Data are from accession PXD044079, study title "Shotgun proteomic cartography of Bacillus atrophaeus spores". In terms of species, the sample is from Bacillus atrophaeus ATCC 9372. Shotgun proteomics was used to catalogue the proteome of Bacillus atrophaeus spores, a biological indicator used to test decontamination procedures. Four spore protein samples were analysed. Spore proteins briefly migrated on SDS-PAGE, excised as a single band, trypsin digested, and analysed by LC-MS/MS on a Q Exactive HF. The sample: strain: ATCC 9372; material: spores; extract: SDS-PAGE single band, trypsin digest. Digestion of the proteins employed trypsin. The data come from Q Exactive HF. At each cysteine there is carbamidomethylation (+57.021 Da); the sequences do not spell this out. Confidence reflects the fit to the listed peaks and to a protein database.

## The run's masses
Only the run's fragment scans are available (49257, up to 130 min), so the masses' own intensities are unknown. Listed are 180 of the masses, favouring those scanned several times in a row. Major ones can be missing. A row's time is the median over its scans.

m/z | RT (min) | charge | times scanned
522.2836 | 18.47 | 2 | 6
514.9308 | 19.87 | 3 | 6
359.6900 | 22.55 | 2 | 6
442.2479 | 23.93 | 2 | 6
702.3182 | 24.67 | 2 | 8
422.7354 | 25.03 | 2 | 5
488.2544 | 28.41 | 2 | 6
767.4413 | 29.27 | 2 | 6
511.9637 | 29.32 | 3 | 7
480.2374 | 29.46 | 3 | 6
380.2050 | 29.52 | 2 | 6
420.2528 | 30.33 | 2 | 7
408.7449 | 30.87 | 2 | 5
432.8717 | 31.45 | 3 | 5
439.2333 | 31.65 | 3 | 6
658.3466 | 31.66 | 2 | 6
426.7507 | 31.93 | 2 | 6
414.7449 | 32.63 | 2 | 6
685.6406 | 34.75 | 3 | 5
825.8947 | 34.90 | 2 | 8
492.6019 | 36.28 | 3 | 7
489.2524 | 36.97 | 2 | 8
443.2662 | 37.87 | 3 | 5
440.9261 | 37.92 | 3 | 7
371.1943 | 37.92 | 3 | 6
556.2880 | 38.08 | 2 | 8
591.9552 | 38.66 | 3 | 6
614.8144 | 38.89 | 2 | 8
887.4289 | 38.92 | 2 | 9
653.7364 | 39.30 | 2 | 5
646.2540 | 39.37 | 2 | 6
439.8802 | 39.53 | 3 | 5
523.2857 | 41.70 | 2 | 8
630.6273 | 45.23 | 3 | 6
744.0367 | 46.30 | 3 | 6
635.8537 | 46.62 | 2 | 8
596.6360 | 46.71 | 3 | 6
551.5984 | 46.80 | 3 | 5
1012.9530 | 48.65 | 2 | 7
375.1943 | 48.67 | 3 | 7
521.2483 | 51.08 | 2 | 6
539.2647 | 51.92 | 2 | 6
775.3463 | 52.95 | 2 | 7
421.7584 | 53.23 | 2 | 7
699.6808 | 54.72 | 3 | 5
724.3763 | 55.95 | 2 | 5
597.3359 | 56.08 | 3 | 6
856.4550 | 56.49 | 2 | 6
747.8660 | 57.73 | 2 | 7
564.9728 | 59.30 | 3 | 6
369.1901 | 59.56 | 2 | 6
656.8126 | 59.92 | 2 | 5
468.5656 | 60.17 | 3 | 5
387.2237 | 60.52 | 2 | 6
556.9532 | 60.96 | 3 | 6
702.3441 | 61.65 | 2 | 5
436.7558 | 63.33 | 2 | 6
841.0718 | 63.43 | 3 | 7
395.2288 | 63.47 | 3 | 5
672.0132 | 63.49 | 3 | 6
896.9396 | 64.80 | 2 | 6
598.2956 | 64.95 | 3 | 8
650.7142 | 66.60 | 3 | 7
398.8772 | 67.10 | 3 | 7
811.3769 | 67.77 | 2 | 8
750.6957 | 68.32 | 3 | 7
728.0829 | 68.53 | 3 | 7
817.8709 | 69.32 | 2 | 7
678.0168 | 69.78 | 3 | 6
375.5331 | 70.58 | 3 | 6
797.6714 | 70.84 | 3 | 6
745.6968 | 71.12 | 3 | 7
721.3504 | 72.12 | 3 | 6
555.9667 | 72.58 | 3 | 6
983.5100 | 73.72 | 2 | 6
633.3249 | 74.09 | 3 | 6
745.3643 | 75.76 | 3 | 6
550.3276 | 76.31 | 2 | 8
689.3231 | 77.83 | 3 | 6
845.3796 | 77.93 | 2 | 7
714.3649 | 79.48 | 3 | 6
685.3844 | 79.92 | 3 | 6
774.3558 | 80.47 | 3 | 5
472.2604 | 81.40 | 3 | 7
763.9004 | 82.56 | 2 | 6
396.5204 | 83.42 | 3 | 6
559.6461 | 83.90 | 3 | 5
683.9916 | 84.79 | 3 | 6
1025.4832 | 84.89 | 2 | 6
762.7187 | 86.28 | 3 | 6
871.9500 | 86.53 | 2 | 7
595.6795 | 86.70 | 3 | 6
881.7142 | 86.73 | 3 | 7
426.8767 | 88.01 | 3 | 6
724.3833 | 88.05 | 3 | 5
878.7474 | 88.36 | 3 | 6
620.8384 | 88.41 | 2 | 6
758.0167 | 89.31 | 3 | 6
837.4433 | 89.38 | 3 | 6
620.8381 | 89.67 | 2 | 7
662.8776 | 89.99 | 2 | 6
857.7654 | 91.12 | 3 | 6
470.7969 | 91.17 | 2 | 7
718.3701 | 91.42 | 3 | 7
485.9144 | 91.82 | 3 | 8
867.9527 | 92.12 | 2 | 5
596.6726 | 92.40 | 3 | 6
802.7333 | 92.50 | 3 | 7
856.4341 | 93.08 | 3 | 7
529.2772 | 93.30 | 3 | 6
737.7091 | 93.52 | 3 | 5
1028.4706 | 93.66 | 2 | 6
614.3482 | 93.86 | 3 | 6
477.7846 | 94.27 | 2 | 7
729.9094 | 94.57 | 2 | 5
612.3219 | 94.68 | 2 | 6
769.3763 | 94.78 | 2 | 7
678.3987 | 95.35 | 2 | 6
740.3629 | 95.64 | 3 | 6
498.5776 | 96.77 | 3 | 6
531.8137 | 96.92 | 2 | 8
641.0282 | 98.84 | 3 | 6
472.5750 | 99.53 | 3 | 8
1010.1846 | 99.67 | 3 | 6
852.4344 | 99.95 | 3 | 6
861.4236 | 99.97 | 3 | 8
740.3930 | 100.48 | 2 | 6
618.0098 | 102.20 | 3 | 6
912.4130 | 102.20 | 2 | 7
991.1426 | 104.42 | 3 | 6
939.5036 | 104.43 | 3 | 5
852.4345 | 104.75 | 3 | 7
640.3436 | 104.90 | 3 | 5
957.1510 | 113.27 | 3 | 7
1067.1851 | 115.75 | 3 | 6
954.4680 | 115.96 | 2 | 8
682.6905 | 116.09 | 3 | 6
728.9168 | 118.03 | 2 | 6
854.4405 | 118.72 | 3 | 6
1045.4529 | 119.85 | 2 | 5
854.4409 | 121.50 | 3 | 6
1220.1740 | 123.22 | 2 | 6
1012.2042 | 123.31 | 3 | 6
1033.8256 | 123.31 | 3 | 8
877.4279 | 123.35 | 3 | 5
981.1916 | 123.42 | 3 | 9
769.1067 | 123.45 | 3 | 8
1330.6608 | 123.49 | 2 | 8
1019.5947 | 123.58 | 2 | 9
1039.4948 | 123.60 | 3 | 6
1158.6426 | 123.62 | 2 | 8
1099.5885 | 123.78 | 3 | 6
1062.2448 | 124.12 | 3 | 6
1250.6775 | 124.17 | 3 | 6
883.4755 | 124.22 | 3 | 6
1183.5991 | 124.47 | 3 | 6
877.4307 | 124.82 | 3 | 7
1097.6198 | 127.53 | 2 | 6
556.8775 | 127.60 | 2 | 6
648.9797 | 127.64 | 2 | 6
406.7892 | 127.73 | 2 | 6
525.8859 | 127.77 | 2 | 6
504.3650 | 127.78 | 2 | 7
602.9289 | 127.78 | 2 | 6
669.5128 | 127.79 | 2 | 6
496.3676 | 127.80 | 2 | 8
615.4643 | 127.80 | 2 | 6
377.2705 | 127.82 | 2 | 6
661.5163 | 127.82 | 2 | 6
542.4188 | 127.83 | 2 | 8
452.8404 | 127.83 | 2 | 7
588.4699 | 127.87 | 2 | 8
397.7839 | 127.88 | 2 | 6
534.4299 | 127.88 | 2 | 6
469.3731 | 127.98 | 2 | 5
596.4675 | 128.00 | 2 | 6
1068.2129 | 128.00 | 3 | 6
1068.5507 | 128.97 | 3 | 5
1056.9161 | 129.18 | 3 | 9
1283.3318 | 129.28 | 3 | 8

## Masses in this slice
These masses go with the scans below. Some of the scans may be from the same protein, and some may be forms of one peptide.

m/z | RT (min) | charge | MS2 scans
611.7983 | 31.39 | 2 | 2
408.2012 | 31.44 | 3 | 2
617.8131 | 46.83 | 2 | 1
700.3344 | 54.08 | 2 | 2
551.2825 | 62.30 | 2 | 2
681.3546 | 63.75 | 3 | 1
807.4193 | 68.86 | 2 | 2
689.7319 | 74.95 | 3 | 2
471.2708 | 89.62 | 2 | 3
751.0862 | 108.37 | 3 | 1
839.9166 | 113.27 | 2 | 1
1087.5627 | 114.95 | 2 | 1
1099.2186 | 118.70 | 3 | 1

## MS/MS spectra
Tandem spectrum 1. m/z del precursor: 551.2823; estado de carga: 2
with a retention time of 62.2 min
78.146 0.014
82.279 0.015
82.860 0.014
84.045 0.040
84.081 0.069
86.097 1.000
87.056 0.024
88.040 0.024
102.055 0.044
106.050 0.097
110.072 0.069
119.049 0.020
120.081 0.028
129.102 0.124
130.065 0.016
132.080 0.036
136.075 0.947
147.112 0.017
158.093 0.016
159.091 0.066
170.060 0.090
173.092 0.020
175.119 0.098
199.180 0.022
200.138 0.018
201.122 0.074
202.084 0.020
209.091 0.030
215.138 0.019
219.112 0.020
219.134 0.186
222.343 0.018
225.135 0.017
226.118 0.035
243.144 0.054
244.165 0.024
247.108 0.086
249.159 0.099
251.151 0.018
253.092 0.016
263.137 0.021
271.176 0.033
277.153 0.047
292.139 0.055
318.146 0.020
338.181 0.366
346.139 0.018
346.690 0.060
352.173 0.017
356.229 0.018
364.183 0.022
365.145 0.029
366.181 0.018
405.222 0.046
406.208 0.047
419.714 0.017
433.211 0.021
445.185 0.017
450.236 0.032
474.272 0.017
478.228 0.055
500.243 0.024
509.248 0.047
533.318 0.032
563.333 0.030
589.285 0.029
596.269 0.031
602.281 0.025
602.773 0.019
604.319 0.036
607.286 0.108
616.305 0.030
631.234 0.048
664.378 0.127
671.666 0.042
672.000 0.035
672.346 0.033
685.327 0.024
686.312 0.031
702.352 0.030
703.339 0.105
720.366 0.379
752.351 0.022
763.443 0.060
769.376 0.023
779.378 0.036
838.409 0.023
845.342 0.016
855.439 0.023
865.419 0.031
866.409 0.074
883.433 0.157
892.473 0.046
Peptide call: NKYSNLYLS (firm, 99%)
Protein: Metal-dependent carboxypeptidase (BATR1942_08895, A0ABN3ZD92)
Matched peaks: L/I immonium at 86.097 | Y immonium at 136.075 | b6 at 720.366 | y2 at 219.134 | b7 at 883.433 | b5 at 607.286 | b6-NH3 at 703.339 | LY-CO internal at 249.159 | y1 at 106.050 | y2-H2O at 201.122 | b7-NH3 at 866.409 | K-NH3 immonium at 84.081 | YSNL internal at 478.228 | b2 at 243.144 | LY internal at 277.153 | b3 at 406.208 | b2-NH3 at 226.118 | b7-H2O at 865.419 | b6-H2O at 702.352 | YSN internal at 365.145 | y1-H2O at 88.040 | a1 at 87.056 | a7 at 855.439 | y3-H2O at 364.183 | b7-H2O 2+ at 433.211 | SN internal at 202.084 | b2-H2O at 225.135 | b6-NH3 2+ at 352.173

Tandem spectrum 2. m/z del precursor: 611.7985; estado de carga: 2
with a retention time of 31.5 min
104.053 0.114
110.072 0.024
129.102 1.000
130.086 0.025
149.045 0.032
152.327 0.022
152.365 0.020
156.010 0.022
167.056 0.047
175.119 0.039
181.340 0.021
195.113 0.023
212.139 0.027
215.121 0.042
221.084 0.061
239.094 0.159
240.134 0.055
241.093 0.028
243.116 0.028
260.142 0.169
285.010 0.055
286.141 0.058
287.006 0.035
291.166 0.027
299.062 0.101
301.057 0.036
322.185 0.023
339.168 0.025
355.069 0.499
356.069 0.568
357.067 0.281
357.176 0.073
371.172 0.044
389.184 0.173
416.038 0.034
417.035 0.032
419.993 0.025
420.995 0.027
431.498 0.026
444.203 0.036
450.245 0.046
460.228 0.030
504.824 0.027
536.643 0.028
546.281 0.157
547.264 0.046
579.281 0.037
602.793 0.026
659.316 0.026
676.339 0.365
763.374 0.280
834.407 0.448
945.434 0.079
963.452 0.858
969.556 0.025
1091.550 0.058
Peptide call: MKEASPEQFR (firm, 99%)
Protein: Metal-dependent carboxypeptidase (BATR1942_08895, A0ABN3ZD92)
Matched peaks: y8 at 963.452 | y7 at 834.407 | y5 at 676.339 | y6 at 763.374 | b3 at 389.184 | b2 at 260.142 | y9 2+ at 546.281 | M immonium at 104.053 | y8-H2O at 945.434 | y9 at 1091.550 | y3 at 450.245 | b5 at 547.264 | b3-H2O at 371.172 | y1 at 175.119 | y4 at 579.281 | b4 at 460.228 | b2-NH3 at 243.116 | prec-H2O 2+ at 602.793 | y5-NH3 at 659.316 | y2 at 322.185

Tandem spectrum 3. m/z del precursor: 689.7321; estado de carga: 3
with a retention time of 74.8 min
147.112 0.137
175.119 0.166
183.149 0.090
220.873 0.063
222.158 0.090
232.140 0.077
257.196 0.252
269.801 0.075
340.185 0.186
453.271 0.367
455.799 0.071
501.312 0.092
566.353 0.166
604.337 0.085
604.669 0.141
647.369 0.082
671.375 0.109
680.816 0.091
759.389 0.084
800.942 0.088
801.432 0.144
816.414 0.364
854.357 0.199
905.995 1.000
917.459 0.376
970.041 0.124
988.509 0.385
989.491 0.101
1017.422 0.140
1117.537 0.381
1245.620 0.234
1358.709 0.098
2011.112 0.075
Peptide call: KKPLEIIKEATGEELNVR (firm, 99%)
Protein: Metal-dependent carboxypeptidase (BATR1942_08895, A0ABN3ZD92)
Matched peaks: y16 2+ at 905.995 | y9 at 988.509 | y10 at 1117.537 | y8 at 917.459 | PLEI internal at 453.271 | y7 at 816.414 | b2 at 257.196 | y11 at 1245.620 | PLE internal at 340.185 | PLEII internal at 566.353 | y1 at 175.119 | y17 2+ at 970.041 | y12 at 1358.709 | y4 at 501.312 | y14 2+ at 800.942 | y6 at 759.389

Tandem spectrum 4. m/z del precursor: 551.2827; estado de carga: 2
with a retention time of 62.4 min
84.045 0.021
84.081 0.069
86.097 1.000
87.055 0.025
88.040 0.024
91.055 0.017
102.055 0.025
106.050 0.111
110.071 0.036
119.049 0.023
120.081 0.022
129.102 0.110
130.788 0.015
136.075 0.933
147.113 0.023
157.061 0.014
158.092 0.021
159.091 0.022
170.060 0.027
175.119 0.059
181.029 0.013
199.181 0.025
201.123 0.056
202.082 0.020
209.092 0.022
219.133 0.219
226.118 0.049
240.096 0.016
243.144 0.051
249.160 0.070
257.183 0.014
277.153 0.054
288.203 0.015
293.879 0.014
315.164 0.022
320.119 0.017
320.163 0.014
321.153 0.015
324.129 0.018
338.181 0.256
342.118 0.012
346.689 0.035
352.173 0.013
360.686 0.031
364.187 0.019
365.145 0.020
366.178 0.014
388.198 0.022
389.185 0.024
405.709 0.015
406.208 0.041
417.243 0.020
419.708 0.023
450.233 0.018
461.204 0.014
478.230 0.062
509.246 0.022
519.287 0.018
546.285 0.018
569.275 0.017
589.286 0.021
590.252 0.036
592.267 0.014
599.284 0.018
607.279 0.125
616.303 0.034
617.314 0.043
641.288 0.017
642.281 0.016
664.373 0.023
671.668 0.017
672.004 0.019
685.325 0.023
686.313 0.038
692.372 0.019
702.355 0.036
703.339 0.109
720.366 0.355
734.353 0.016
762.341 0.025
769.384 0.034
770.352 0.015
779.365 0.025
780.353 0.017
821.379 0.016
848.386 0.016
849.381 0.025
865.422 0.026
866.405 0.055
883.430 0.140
The same precursor as scan 1 and at about the same time. Shared peaks include scan 1's b2, b3, b5, b6, b7, y1 and y2.
Peptide call: NKYSNLYLS (firm, 99%)
Protein: Metal-dependent carboxypeptidase (BATR1942_08895, A0ABN3ZD92)
Matched peaks: L/I immonium at 86.097 | Y immonium at 136.075 | b6 at 720.366 | y2 at 219.133 | b7 at 883.430 | b5 at 607.279 | y1 at 106.050 | b6-NH3 at 703.339 | LY-CO internal at 249.160 | K-NH3 immonium at 84.081 | YSNL internal at 478.230 | y2-H2O at 201.123 | b7-NH3 at 866.405 | LY internal at 277.153 | b2 at 243.144 | b2-NH3 at 226.118 | b3 at 406.208 | b6-H2O at 702.355 | b5-NH3 at 590.252 | b6 2+ at 360.686 | b7-H2O at 865.422 | a1 at 87.055 | b3-NH3 at 389.185 | y1-H2O at 88.040 | b3-H2O at 388.198 | SNL internal at 315.164 | SN internal at 202.082 | YSN internal at 365.145 | a6 at 692.372 | y3-H2O at 364.187 | b6-NH3 2+ at 352.173

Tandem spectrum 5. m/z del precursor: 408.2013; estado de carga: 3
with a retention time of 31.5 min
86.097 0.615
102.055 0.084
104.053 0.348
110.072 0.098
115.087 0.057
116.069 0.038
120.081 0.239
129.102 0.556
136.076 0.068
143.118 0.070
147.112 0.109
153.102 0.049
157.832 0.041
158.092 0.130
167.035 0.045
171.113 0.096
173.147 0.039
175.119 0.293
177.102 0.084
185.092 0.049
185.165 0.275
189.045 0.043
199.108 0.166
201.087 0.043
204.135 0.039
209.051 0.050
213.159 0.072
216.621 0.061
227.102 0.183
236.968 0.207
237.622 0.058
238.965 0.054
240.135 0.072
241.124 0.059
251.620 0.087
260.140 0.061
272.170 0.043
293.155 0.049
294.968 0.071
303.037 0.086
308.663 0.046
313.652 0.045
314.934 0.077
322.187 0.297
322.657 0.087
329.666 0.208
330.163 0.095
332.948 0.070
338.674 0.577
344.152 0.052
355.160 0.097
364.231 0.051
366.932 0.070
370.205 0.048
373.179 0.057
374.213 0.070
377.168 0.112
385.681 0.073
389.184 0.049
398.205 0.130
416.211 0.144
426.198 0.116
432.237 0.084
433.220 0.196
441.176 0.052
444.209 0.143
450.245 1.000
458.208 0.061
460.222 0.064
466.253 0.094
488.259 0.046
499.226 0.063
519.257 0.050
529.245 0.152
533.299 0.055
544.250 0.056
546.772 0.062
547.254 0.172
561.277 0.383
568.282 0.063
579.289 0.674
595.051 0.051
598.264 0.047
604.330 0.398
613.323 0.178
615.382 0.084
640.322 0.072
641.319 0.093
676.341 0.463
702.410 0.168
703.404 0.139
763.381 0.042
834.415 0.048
Same neutral mass as scan 2, in a different charge state and at about the same time. The peaks in common include scan 2's b4, b5, y1, y2, y3, y4, y5 and y7.
Peptide call: MKEASPEQFR (firm, 98%)
Protein: Metal-dependent carboxypeptidase (BATR1942_08895, A0ABN3ZD92)
Matched peaks: y3 at 450.245 | y4 at 579.289 | y5 2+ at 338.674 | y5 at 676.341 | y4-H2O at 561.277 | M immonium at 104.053 | y2 at 322.187 | y1 at 175.119 | F immonium at 120.081 | y5-H2O 2+ at 329.666 | y3-NH3 at 433.220 | PE internal at 227.102 | b5 at 547.254 | PE-CO internal at 199.108 | b5-H2O at 529.245 | KEAS internal at 416.211 | y1-NH3 at 158.092 | PEQ internal at 355.160 | y5-NH3 2+ at 330.163 | b6 2+ at 322.657 | y3-H2O at 432.237 | E immonium at 102.055 | b4 at 460.222 | b2 at 260.140 | a5 at 519.257 | b3 at 389.184 | SP internal at 185.092 | y7 at 834.415 | b6-H2O 2+ at 313.652 | EA internal at 201.087

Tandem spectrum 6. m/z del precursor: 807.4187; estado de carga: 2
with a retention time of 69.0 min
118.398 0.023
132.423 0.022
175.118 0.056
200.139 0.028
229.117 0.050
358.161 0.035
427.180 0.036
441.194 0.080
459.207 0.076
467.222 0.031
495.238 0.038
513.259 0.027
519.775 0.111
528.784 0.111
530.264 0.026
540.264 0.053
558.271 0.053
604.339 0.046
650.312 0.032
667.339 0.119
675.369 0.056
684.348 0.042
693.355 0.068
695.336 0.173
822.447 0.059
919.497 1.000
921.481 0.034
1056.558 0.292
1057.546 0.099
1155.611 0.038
Peptide call: LDETVHPFATTINR (firm, 99%)
Protein: Metal-dependent carboxypeptidase (BATR1942_08895, A0ABN3ZD92)
Matched peaks: y8 at 919.497 | y9 at 1056.558 | b6 at 695.336 | a6 at 667.339 | y9-H2O 2+ at 519.775 | y9 2+ at 528.784 | b4-H2O at 441.194 | b4 at 459.207 | y12 2+ at 693.355 | y7 at 822.447 | y6 at 675.369 | y1 at 175.118 | b5-H2O at 540.264 | b5 at 558.271 | b2 at 229.117 | y5 at 604.339 | y12-H2O 2+ at 684.348 | y10 at 1155.611 | b3 at 358.161 | ETVH internal at 467.222

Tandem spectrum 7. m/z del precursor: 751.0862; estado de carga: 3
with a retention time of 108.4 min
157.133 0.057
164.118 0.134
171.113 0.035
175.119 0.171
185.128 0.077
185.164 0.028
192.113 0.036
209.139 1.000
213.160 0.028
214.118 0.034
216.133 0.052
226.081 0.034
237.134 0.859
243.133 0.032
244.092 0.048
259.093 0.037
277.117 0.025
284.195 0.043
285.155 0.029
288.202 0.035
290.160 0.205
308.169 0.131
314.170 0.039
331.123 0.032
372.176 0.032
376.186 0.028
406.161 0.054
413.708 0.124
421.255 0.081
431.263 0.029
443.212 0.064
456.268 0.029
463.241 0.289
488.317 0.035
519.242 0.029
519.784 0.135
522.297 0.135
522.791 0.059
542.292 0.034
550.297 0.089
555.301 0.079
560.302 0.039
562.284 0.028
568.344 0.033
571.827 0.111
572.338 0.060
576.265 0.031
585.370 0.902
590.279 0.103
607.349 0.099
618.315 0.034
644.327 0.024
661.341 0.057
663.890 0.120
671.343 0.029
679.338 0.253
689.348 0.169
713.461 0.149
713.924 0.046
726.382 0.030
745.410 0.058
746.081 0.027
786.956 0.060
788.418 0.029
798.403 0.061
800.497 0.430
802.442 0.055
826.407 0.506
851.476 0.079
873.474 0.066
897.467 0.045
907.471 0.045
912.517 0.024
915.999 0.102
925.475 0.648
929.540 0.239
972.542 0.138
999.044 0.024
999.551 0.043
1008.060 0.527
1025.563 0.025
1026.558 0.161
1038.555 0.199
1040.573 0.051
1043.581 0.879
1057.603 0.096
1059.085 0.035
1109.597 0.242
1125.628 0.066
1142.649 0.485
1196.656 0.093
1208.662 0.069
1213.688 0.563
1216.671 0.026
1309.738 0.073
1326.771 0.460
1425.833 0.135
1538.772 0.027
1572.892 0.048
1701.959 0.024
Peptide call: HVALEEFVLAVNESKPSLIR (firm, 99%)
Protein: Metal-dependent carboxypeptidase (BATR1942_08895, A0ABN3ZD92)
Matched peaks: a2 at 209.139 | y5 at 585.370 | y9 at 1043.581 | b2 at 237.134 | b8 at 925.475 | y11 at 1213.688 | y18 2+ at 1008.060 | b7 at 826.407 | y10 at 1142.649 | y12 at 1326.771 | y7 at 800.497 | b8 2+ at 463.241 | b6 at 679.338 | b10 at 1109.597 | y8 at 929.540 | b3-H2O at 290.160 | b9 at 1038.555 | y1 at 175.119 | y9-NH3 at 1026.558 | y6 at 713.461 | y17 2+ at 972.542 | y9 2+ at 522.297 | y13 at 1425.833 | b9 2+ at 519.784 | b3 at 308.169 | b7 2+ at 413.708 | y12 2+ at 663.890 | y10 2+ at 571.827 | y16 2+ at 915.999 | y11 2+ at 607.349 | y19 2+ at 1057.603 | y11-NH3 at 1196.656 | b5 at 550.297 | b4 at 421.255 | y15 2+ at 851.476 | b10 2+ at 555.301 | AL internal at 185.128 | y12-NH3 at 1309.738 | b11 at 1208.662 | y10-NH3 at 1125.628 | ALEE internal at 443.212 | y14 2+ at 786.956 | prec-NH3 3+ at 745.410 | AL-CO internal at 157.133 | EEF internal at 406.161 | SK internal at 216.133 | y14 at 1572.892 | NE internal at 244.092 | b8-H2O at 907.471 | y18-NH3 2+ at 999.551 | VAL internal at 284.195 | ALE internal at 314.170 | EE internal at 259.093 | y4 at 488.317 | VA internal at 171.113 | y2 at 288.202 | VN internal at 214.118 | NE-H2O internal at 226.081 | y5-NH3 at 568.344 | NES internal at 331.123 | LEE internal at 372.176 | LE internal at 243.133 | b13 2+ at 726.382 | LEEF internal at 519.242 | y8-H2O 2+ at 456.268 | FVLA internal at 431.263 | AVN internal at 285.155 | VL-CO internal at 185.164 | VL internal at 213.160 | EFV internal at 376.186 | b14 at 1538.772 | EF internal at 277.117 | y9-H2O at 1025.563 | y8-NH3 at 912.517 | y15 at 1701.959

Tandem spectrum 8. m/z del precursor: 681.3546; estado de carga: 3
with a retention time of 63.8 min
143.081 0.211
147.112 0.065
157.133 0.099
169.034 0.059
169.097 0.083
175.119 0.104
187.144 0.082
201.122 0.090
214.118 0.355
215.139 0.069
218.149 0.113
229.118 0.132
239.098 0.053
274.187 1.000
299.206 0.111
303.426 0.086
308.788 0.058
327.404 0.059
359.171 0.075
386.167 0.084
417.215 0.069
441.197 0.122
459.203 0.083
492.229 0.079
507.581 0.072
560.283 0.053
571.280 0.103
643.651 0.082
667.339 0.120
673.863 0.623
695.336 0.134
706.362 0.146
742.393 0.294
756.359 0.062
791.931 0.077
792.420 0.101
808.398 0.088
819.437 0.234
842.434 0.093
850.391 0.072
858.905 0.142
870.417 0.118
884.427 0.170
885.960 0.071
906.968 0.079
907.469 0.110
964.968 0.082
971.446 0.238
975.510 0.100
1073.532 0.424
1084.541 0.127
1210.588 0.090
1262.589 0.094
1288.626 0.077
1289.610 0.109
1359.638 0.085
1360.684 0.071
Peptide call: LDETVHPFATTINRGDVR selected as M+1 (good, 90%)
Protein: Metal-dependent carboxypeptidase (BATR1942_08895, A0ABN3ZD92)
Matched peaks: y2 at 274.187 | y12 2+ at 673.863 | y13 2+ at 742.393 | b16 2+ at 884.427 | b6 at 695.336 | b2 at 229.118 | b4-H2O at 441.197 | a6 at 667.339 | y16 2+ isotope at 907.469 | y1 at 175.119 | y15 2+ at 842.434 | a2 at 201.122 | b4 at 459.203 | y16 2+ at 906.968 | y14 2+ at 791.931 | PFAT internal at 417.215

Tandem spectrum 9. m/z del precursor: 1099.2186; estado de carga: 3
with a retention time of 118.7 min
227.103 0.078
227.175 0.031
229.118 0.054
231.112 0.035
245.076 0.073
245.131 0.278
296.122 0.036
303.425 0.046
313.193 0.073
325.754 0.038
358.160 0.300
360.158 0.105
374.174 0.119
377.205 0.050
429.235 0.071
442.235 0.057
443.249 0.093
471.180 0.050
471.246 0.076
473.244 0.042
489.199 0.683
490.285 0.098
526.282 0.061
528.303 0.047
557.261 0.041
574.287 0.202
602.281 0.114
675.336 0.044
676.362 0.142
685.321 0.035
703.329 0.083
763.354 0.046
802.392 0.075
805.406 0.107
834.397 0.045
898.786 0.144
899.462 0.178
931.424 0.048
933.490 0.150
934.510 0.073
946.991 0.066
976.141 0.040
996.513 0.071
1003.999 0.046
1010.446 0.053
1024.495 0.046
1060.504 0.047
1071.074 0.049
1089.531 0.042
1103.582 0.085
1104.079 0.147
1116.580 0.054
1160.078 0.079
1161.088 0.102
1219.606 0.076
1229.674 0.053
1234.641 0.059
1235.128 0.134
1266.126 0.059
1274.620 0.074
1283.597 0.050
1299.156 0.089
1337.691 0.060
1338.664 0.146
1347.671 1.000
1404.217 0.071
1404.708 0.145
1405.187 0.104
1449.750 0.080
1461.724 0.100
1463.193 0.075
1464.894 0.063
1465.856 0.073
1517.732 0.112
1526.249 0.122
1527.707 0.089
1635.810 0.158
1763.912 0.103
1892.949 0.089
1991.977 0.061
Peptide call: MLEDLPEFDTLVEKGEFQQIKEWLTEK (firm, 99%)
Protein: Metal-dependent carboxypeptidase (BATR1942_08895, A0ABN3ZD92)
Matched peaks: y22 2+ at 1347.671 | b4 at 489.199 | LED internal at 358.160 | b2 at 245.131 | a5 at 574.287 | y13 at 1635.810 | y7 at 933.490 | y18 2+ isotope at 1104.079 | y22-H2O 2+ at 1338.664 | y23 2+ isotope at 1404.708 | y5 at 676.362 | y25 2+ at 1526.249 | b3 at 374.174 | b5 at 602.281 | y25-NH3 2+ at 1517.732 | y6 at 805.406 | y14 at 1763.912 | y19 2+ at 1161.088 | y24 2+ at 1461.724 | y4 at 490.285 | TLVE internal at 443.249 | y21 2+ at 1299.156 | y15 at 1892.949 | y18 2+ at 1103.582 | PEFDTL internal at 703.329 | y11 at 1449.750 | PE internal at 227.103 | ED internal at 245.076 | y23 2+ at 1404.217 | y16 2+ at 996.513 | y15 2+ at 946.991 | y20 2+ at 1234.641 | DL internal at 229.118 | y3 at 377.205 | b4-H2O at 471.180

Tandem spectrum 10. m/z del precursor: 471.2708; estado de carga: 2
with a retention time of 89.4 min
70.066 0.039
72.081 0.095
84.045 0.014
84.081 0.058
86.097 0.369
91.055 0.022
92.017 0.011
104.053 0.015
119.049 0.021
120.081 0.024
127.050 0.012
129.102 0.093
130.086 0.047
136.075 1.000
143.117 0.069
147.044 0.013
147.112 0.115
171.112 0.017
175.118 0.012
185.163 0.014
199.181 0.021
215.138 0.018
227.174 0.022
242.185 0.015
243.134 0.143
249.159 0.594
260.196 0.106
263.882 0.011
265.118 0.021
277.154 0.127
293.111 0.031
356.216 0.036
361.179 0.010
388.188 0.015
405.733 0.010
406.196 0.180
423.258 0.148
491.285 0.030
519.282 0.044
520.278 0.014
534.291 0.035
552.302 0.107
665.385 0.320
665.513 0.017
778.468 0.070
Peptide call: YLIEYLK (firm, 99%)
Protein: Metal-dependent carboxypeptidase (BATR1942_08895, A0ABN3ZD92)
Matched peaks: Y immonium at 136.075 | a2 at 249.159 | L/I immonium at 86.097 | y5 at 665.385 | IEY internal at 406.196 | y3 at 423.258 | IE internal at 243.134 | b2 at 277.154 | y1 at 147.112 | y4 at 552.302 | y2 at 260.196 | y1-H2O at 129.102 | y6 at 778.468 | K-NH3 immonium at 84.081 | y1-NH3 at 130.086 | b4 at 519.282 | LIE internal at 356.216 | y4-H2O at 534.291 | EY internal at 293.111 | a4 at 491.285 | LI internal at 227.174 | LI-CO internal at 199.181 | EY-CO internal at 265.118 | IE-CO internal at 215.138 | IEY-H2O internal at 388.188 | y2-H2O at 242.185 | E-H2O immonium at 84.045

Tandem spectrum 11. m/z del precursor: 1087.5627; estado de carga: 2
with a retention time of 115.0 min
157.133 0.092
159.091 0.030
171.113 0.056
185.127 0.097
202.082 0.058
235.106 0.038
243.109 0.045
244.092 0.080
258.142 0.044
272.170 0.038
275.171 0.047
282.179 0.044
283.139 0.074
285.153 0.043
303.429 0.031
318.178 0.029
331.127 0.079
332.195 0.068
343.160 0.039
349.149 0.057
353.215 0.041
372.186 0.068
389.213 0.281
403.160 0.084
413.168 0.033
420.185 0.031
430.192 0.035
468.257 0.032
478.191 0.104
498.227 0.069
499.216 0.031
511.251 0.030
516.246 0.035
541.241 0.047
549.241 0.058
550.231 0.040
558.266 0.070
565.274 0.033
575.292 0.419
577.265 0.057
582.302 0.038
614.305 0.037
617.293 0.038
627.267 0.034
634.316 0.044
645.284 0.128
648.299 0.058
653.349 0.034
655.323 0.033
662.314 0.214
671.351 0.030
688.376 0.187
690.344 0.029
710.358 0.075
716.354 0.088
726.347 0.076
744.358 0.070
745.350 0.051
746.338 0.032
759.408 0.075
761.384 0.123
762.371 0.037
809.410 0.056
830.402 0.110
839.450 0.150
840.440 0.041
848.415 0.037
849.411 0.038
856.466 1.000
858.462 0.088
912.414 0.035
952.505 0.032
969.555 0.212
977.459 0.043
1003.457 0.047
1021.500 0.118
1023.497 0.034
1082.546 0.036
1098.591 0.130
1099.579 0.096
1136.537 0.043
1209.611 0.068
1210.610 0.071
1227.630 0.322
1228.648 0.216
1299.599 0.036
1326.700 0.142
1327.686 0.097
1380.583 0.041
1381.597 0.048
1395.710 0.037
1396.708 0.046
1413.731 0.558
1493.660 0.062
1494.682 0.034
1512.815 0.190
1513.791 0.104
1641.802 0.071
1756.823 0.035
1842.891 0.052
Peptide call: AIFSNEVSVEELPALWNQK (firm, 99%)
Protein: Metal-dependent carboxypeptidase (BATR1942_08895, A0ABN3ZD92)
Matched peaks: y7 at 856.466 | y12 at 1413.731 | y4 at 575.292 | y10 at 1227.630 | y3 at 389.213 | b6 at 662.314 | y8 at 969.555 | y13 at 1512.815 | y5 at 688.376 | y7-NH3 at 839.450 | y11 at 1326.700 | y9 at 1098.591 | b6-NH3 at 645.284 | b7 at 761.384 | b8-H2O at 830.402 | FSNE internal at 478.191 | b2 at 185.127 | a2 at 157.133 | NE internal at 244.092 | SNE internal at 331.127 | PALWNQ internal at 710.358 | y6 at 759.408 | y10-NH3 at 1210.610 | b7-NH3 at 744.358 | y4-NH3 at 558.266 | y10-H2O at 1209.611 | y3-NH3 at 372.186 | b3 at 332.195 | SN internal at 202.082 | FSN internal at 349.149 | y2 at 275.171 | y12-NH3 at 1396.708 | NQ internal at 243.109 | y2-NH3 at 258.142 | a6 at 634.316 | LPA internal at 282.179 | NEV internal at 343.160 | PALWN internal at 582.302 | FS internal at 235.106 | b8 isotope at 849.411 | y12-H2O at 1395.710 | b8 at 848.415 | b5-NH3 at 516.246 | SNEV internal at 430.192 | PALW internal at 468.257 | y5-NH3 at 671.351 | W immonium at 159.091

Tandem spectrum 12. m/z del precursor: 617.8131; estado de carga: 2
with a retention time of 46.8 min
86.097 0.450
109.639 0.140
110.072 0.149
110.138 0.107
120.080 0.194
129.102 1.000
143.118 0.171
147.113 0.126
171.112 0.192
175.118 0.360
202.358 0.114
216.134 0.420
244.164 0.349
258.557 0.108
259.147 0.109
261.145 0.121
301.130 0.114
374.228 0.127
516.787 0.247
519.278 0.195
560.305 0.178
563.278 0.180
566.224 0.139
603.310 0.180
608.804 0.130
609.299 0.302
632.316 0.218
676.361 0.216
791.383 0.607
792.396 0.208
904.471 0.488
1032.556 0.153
Peptide call: no confident match

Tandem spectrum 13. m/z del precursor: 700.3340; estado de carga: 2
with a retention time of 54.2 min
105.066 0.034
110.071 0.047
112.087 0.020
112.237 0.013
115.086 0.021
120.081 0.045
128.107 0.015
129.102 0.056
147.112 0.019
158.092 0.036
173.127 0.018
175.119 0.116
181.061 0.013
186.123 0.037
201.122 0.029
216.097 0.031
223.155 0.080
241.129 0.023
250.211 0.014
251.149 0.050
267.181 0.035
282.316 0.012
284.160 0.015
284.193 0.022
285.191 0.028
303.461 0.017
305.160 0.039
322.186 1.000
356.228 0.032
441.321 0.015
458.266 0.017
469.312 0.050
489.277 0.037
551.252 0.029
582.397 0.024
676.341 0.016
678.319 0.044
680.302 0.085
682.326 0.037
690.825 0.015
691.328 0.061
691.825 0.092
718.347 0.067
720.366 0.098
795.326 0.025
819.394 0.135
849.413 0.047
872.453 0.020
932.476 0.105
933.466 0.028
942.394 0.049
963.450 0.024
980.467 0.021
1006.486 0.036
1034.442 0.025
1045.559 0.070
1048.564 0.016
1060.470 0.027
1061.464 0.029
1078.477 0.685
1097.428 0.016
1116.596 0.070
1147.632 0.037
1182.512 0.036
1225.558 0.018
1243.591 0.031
Peptide call: VTTRFDENDFR (firm, 99%)
Protein: Metal-dependent carboxypeptidase (BATR1942_08895, A0ABN3ZD92)
Matched peaks: y2 at 322.186 | b9 at 1078.477 | y1 at 175.119 | b6 at 720.366 | prec-NH3 2+ at 691.825 | y5 at 680.302 | prec-H2O 2+ at 691.328 | y7 at 942.394 | b7 at 849.413 | F immonium at 120.081 | y2-NH3 at 305.160 | y9-NH3 at 1182.512 | y1-NH3 at 158.092 | b9-H2O isotope at 1061.464 | y4 at 551.252 | b2 at 201.122 | b9-H2O at 1060.470 | y6 at 795.326 | b8 at 963.450 | R-NH3 immonium at 112.087 | b10 at 1225.558 | a2 at 173.127 | b4 at 458.266 | b3-H2O at 284.160

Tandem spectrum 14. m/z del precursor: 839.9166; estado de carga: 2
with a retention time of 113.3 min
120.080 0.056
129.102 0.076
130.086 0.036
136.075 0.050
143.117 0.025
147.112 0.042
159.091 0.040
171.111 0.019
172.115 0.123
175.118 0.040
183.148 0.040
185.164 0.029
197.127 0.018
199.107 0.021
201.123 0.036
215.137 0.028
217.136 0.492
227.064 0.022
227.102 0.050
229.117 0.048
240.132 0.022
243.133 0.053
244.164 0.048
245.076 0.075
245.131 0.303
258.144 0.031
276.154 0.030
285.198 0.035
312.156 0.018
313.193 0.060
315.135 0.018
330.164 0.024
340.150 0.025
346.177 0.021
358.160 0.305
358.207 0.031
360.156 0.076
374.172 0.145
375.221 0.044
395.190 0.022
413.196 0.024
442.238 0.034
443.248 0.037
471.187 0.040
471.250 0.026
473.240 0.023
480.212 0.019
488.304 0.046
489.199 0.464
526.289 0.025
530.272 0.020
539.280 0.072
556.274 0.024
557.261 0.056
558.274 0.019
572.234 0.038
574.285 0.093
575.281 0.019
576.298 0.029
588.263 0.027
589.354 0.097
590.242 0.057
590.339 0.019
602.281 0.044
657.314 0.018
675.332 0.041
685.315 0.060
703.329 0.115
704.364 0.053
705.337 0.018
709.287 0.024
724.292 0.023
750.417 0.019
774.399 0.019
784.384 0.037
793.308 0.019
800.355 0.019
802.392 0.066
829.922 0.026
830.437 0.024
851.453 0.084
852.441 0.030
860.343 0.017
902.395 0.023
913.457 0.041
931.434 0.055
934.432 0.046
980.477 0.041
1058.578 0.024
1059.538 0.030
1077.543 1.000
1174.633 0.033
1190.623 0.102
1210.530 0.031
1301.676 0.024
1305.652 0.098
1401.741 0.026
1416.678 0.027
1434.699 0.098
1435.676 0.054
Against scan 9, this peptide measures about 1616.82 Da lighter. Recurring here: that scan's b2, b3, b4 and b5.
Peptide call: MLEDLPEFDTLVEK (firm, 99%)
Protein: Metal-dependent carboxypeptidase (BATR1942_08895, A0ABN3ZD92)
Matched peaks: y9 at 1077.543 | a2 at 217.136 | b4 at 489.199 | LED internal at 358.160 | b2 at 245.131 | b3 at 374.172 | PEFDTL internal at 703.329 | y10 at 1190.623 | y11 at 1305.652 | y12 at 1434.699 | y5 at 589.354 | a5 at 574.285 | y7 at 851.453 | y1-H2O at 129.102 | ED internal at 245.076 | y9 2+ at 539.280 | PEFDT internal at 590.242 | F immonium at 120.080 | LE internal at 243.133 | PE internal at 227.102 | DL internal at 229.117 | y4 at 488.304 | y3 at 375.221 | b5 at 602.281 | y1 at 147.112 | y8 at 980.477 | b4-H2O at 471.187 | TLVE internal at 443.248 | y1-NH3 at 130.086 | DL-CO internal at 201.123 | y2-H2O at 258.144 | y9-H2O at 1059.538 | y2 at 276.154 | TL internal at 215.137 | y12-H2O at 1416.678 | LED-H2O internal at 340.150 | DTL internal at 330.164 | ED-H2O internal at 227.064 | PE-CO internal at 199.107 | a3 at 346.177 | y9-H2O 2+ at 530.272 | y13 2+ at 774.399 | DTL-H2O internal at 312.156 | TL-H2O internal at 197.127

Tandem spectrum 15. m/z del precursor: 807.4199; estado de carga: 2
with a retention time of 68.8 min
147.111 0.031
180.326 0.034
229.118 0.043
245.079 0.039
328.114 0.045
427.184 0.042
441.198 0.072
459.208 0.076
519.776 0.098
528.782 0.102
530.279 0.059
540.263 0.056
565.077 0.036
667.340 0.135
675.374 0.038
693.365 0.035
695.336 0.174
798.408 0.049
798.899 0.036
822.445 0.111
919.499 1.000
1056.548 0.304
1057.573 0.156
The same precursor as scan 6 and at about the same time. Shared peaks include scan 6's b4, b6, y6, y7, y8, y9, y9 2+ and y12 2+.
Peptide call: LDETVHPFATTINR (good, 90%)
Protein: Metal-dependent carboxypeptidase (BATR1942_08895, A0ABN3ZD92)
Matched peaks: y8 at 919.499 | y9 at 1056.548 | b6 at 695.336 | a6 at 667.340 | y7 at 822.445 | y9 2+ at 528.782 | y9-H2O 2+ at 519.776 | b4 at 459.208 | b4-H2O at 441.198 | b5-H2O at 540.263 | prec-H2O 2+ at 798.408 | b2 at 229.118 | DE internal at 245.079 | y6 at 675.374 | prec-NH3 2+ at 798.899 | y12 2+ at 693.365

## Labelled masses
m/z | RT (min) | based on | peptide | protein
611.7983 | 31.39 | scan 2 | MKEASPEQFR | Metal-dependent carboxypeptidase (A0ABN3ZD92)
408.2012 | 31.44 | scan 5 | MKEASPEQFR | Metal-dependent carboxypeptidase (A0ABN3ZD92)
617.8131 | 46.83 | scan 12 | unknown | -
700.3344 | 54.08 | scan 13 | VTTRFDENDFR | Metal-dependent carboxypeptidase (A0ABN3ZD92)
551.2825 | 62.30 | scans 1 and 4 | NKYSNLYLS | Metal-dependent carboxypeptidase (A0ABN3ZD92)
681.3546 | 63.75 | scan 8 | LDETVHPFATTINRGDVR selected as M+1 | Metal-dependent carboxypeptidase (A0ABN3ZD92)
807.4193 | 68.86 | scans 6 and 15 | LDETVHPFATTINR | Metal-dependent carboxypeptidase (A0ABN3ZD92)
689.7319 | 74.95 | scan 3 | KKPLEIIKEATGEELNVR | Metal-dependent carboxypeptidase (A0ABN3ZD92)
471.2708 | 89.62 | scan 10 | YLIEYLK | Metal-dependent carboxypeptidase (A0ABN3ZD92)
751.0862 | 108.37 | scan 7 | HVALEEFVLAVNESKPSLIR | Metal-dependent carboxypeptidase (A0ABN3ZD92)
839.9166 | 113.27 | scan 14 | MLEDLPEFDTLVEK | Metal-dependent carboxypeptidase (A0ABN3ZD92)
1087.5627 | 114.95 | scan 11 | AIFSNEVSVEELPALWNQK | Metal-dependent carboxypeptidase (A0ABN3ZD92)
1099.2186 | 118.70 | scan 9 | MLEDLPEFDTLVEKGEFQQIKEWLTEK | Metal-dependent carboxypeptidase (A0ABN3ZD92)

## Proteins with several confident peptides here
- Scans 1, 2, 3, 4, 5, 6, 7, 8, 9, 10, 11, 13, 14 and 15: 11 peptides of Metal-dependent carboxypeptidase (BATR1942_08895, A0ABN3ZD92). These scans cover residues 229-257, 319-348, 369-387, 434-460 and 468-501 of its 501 residues.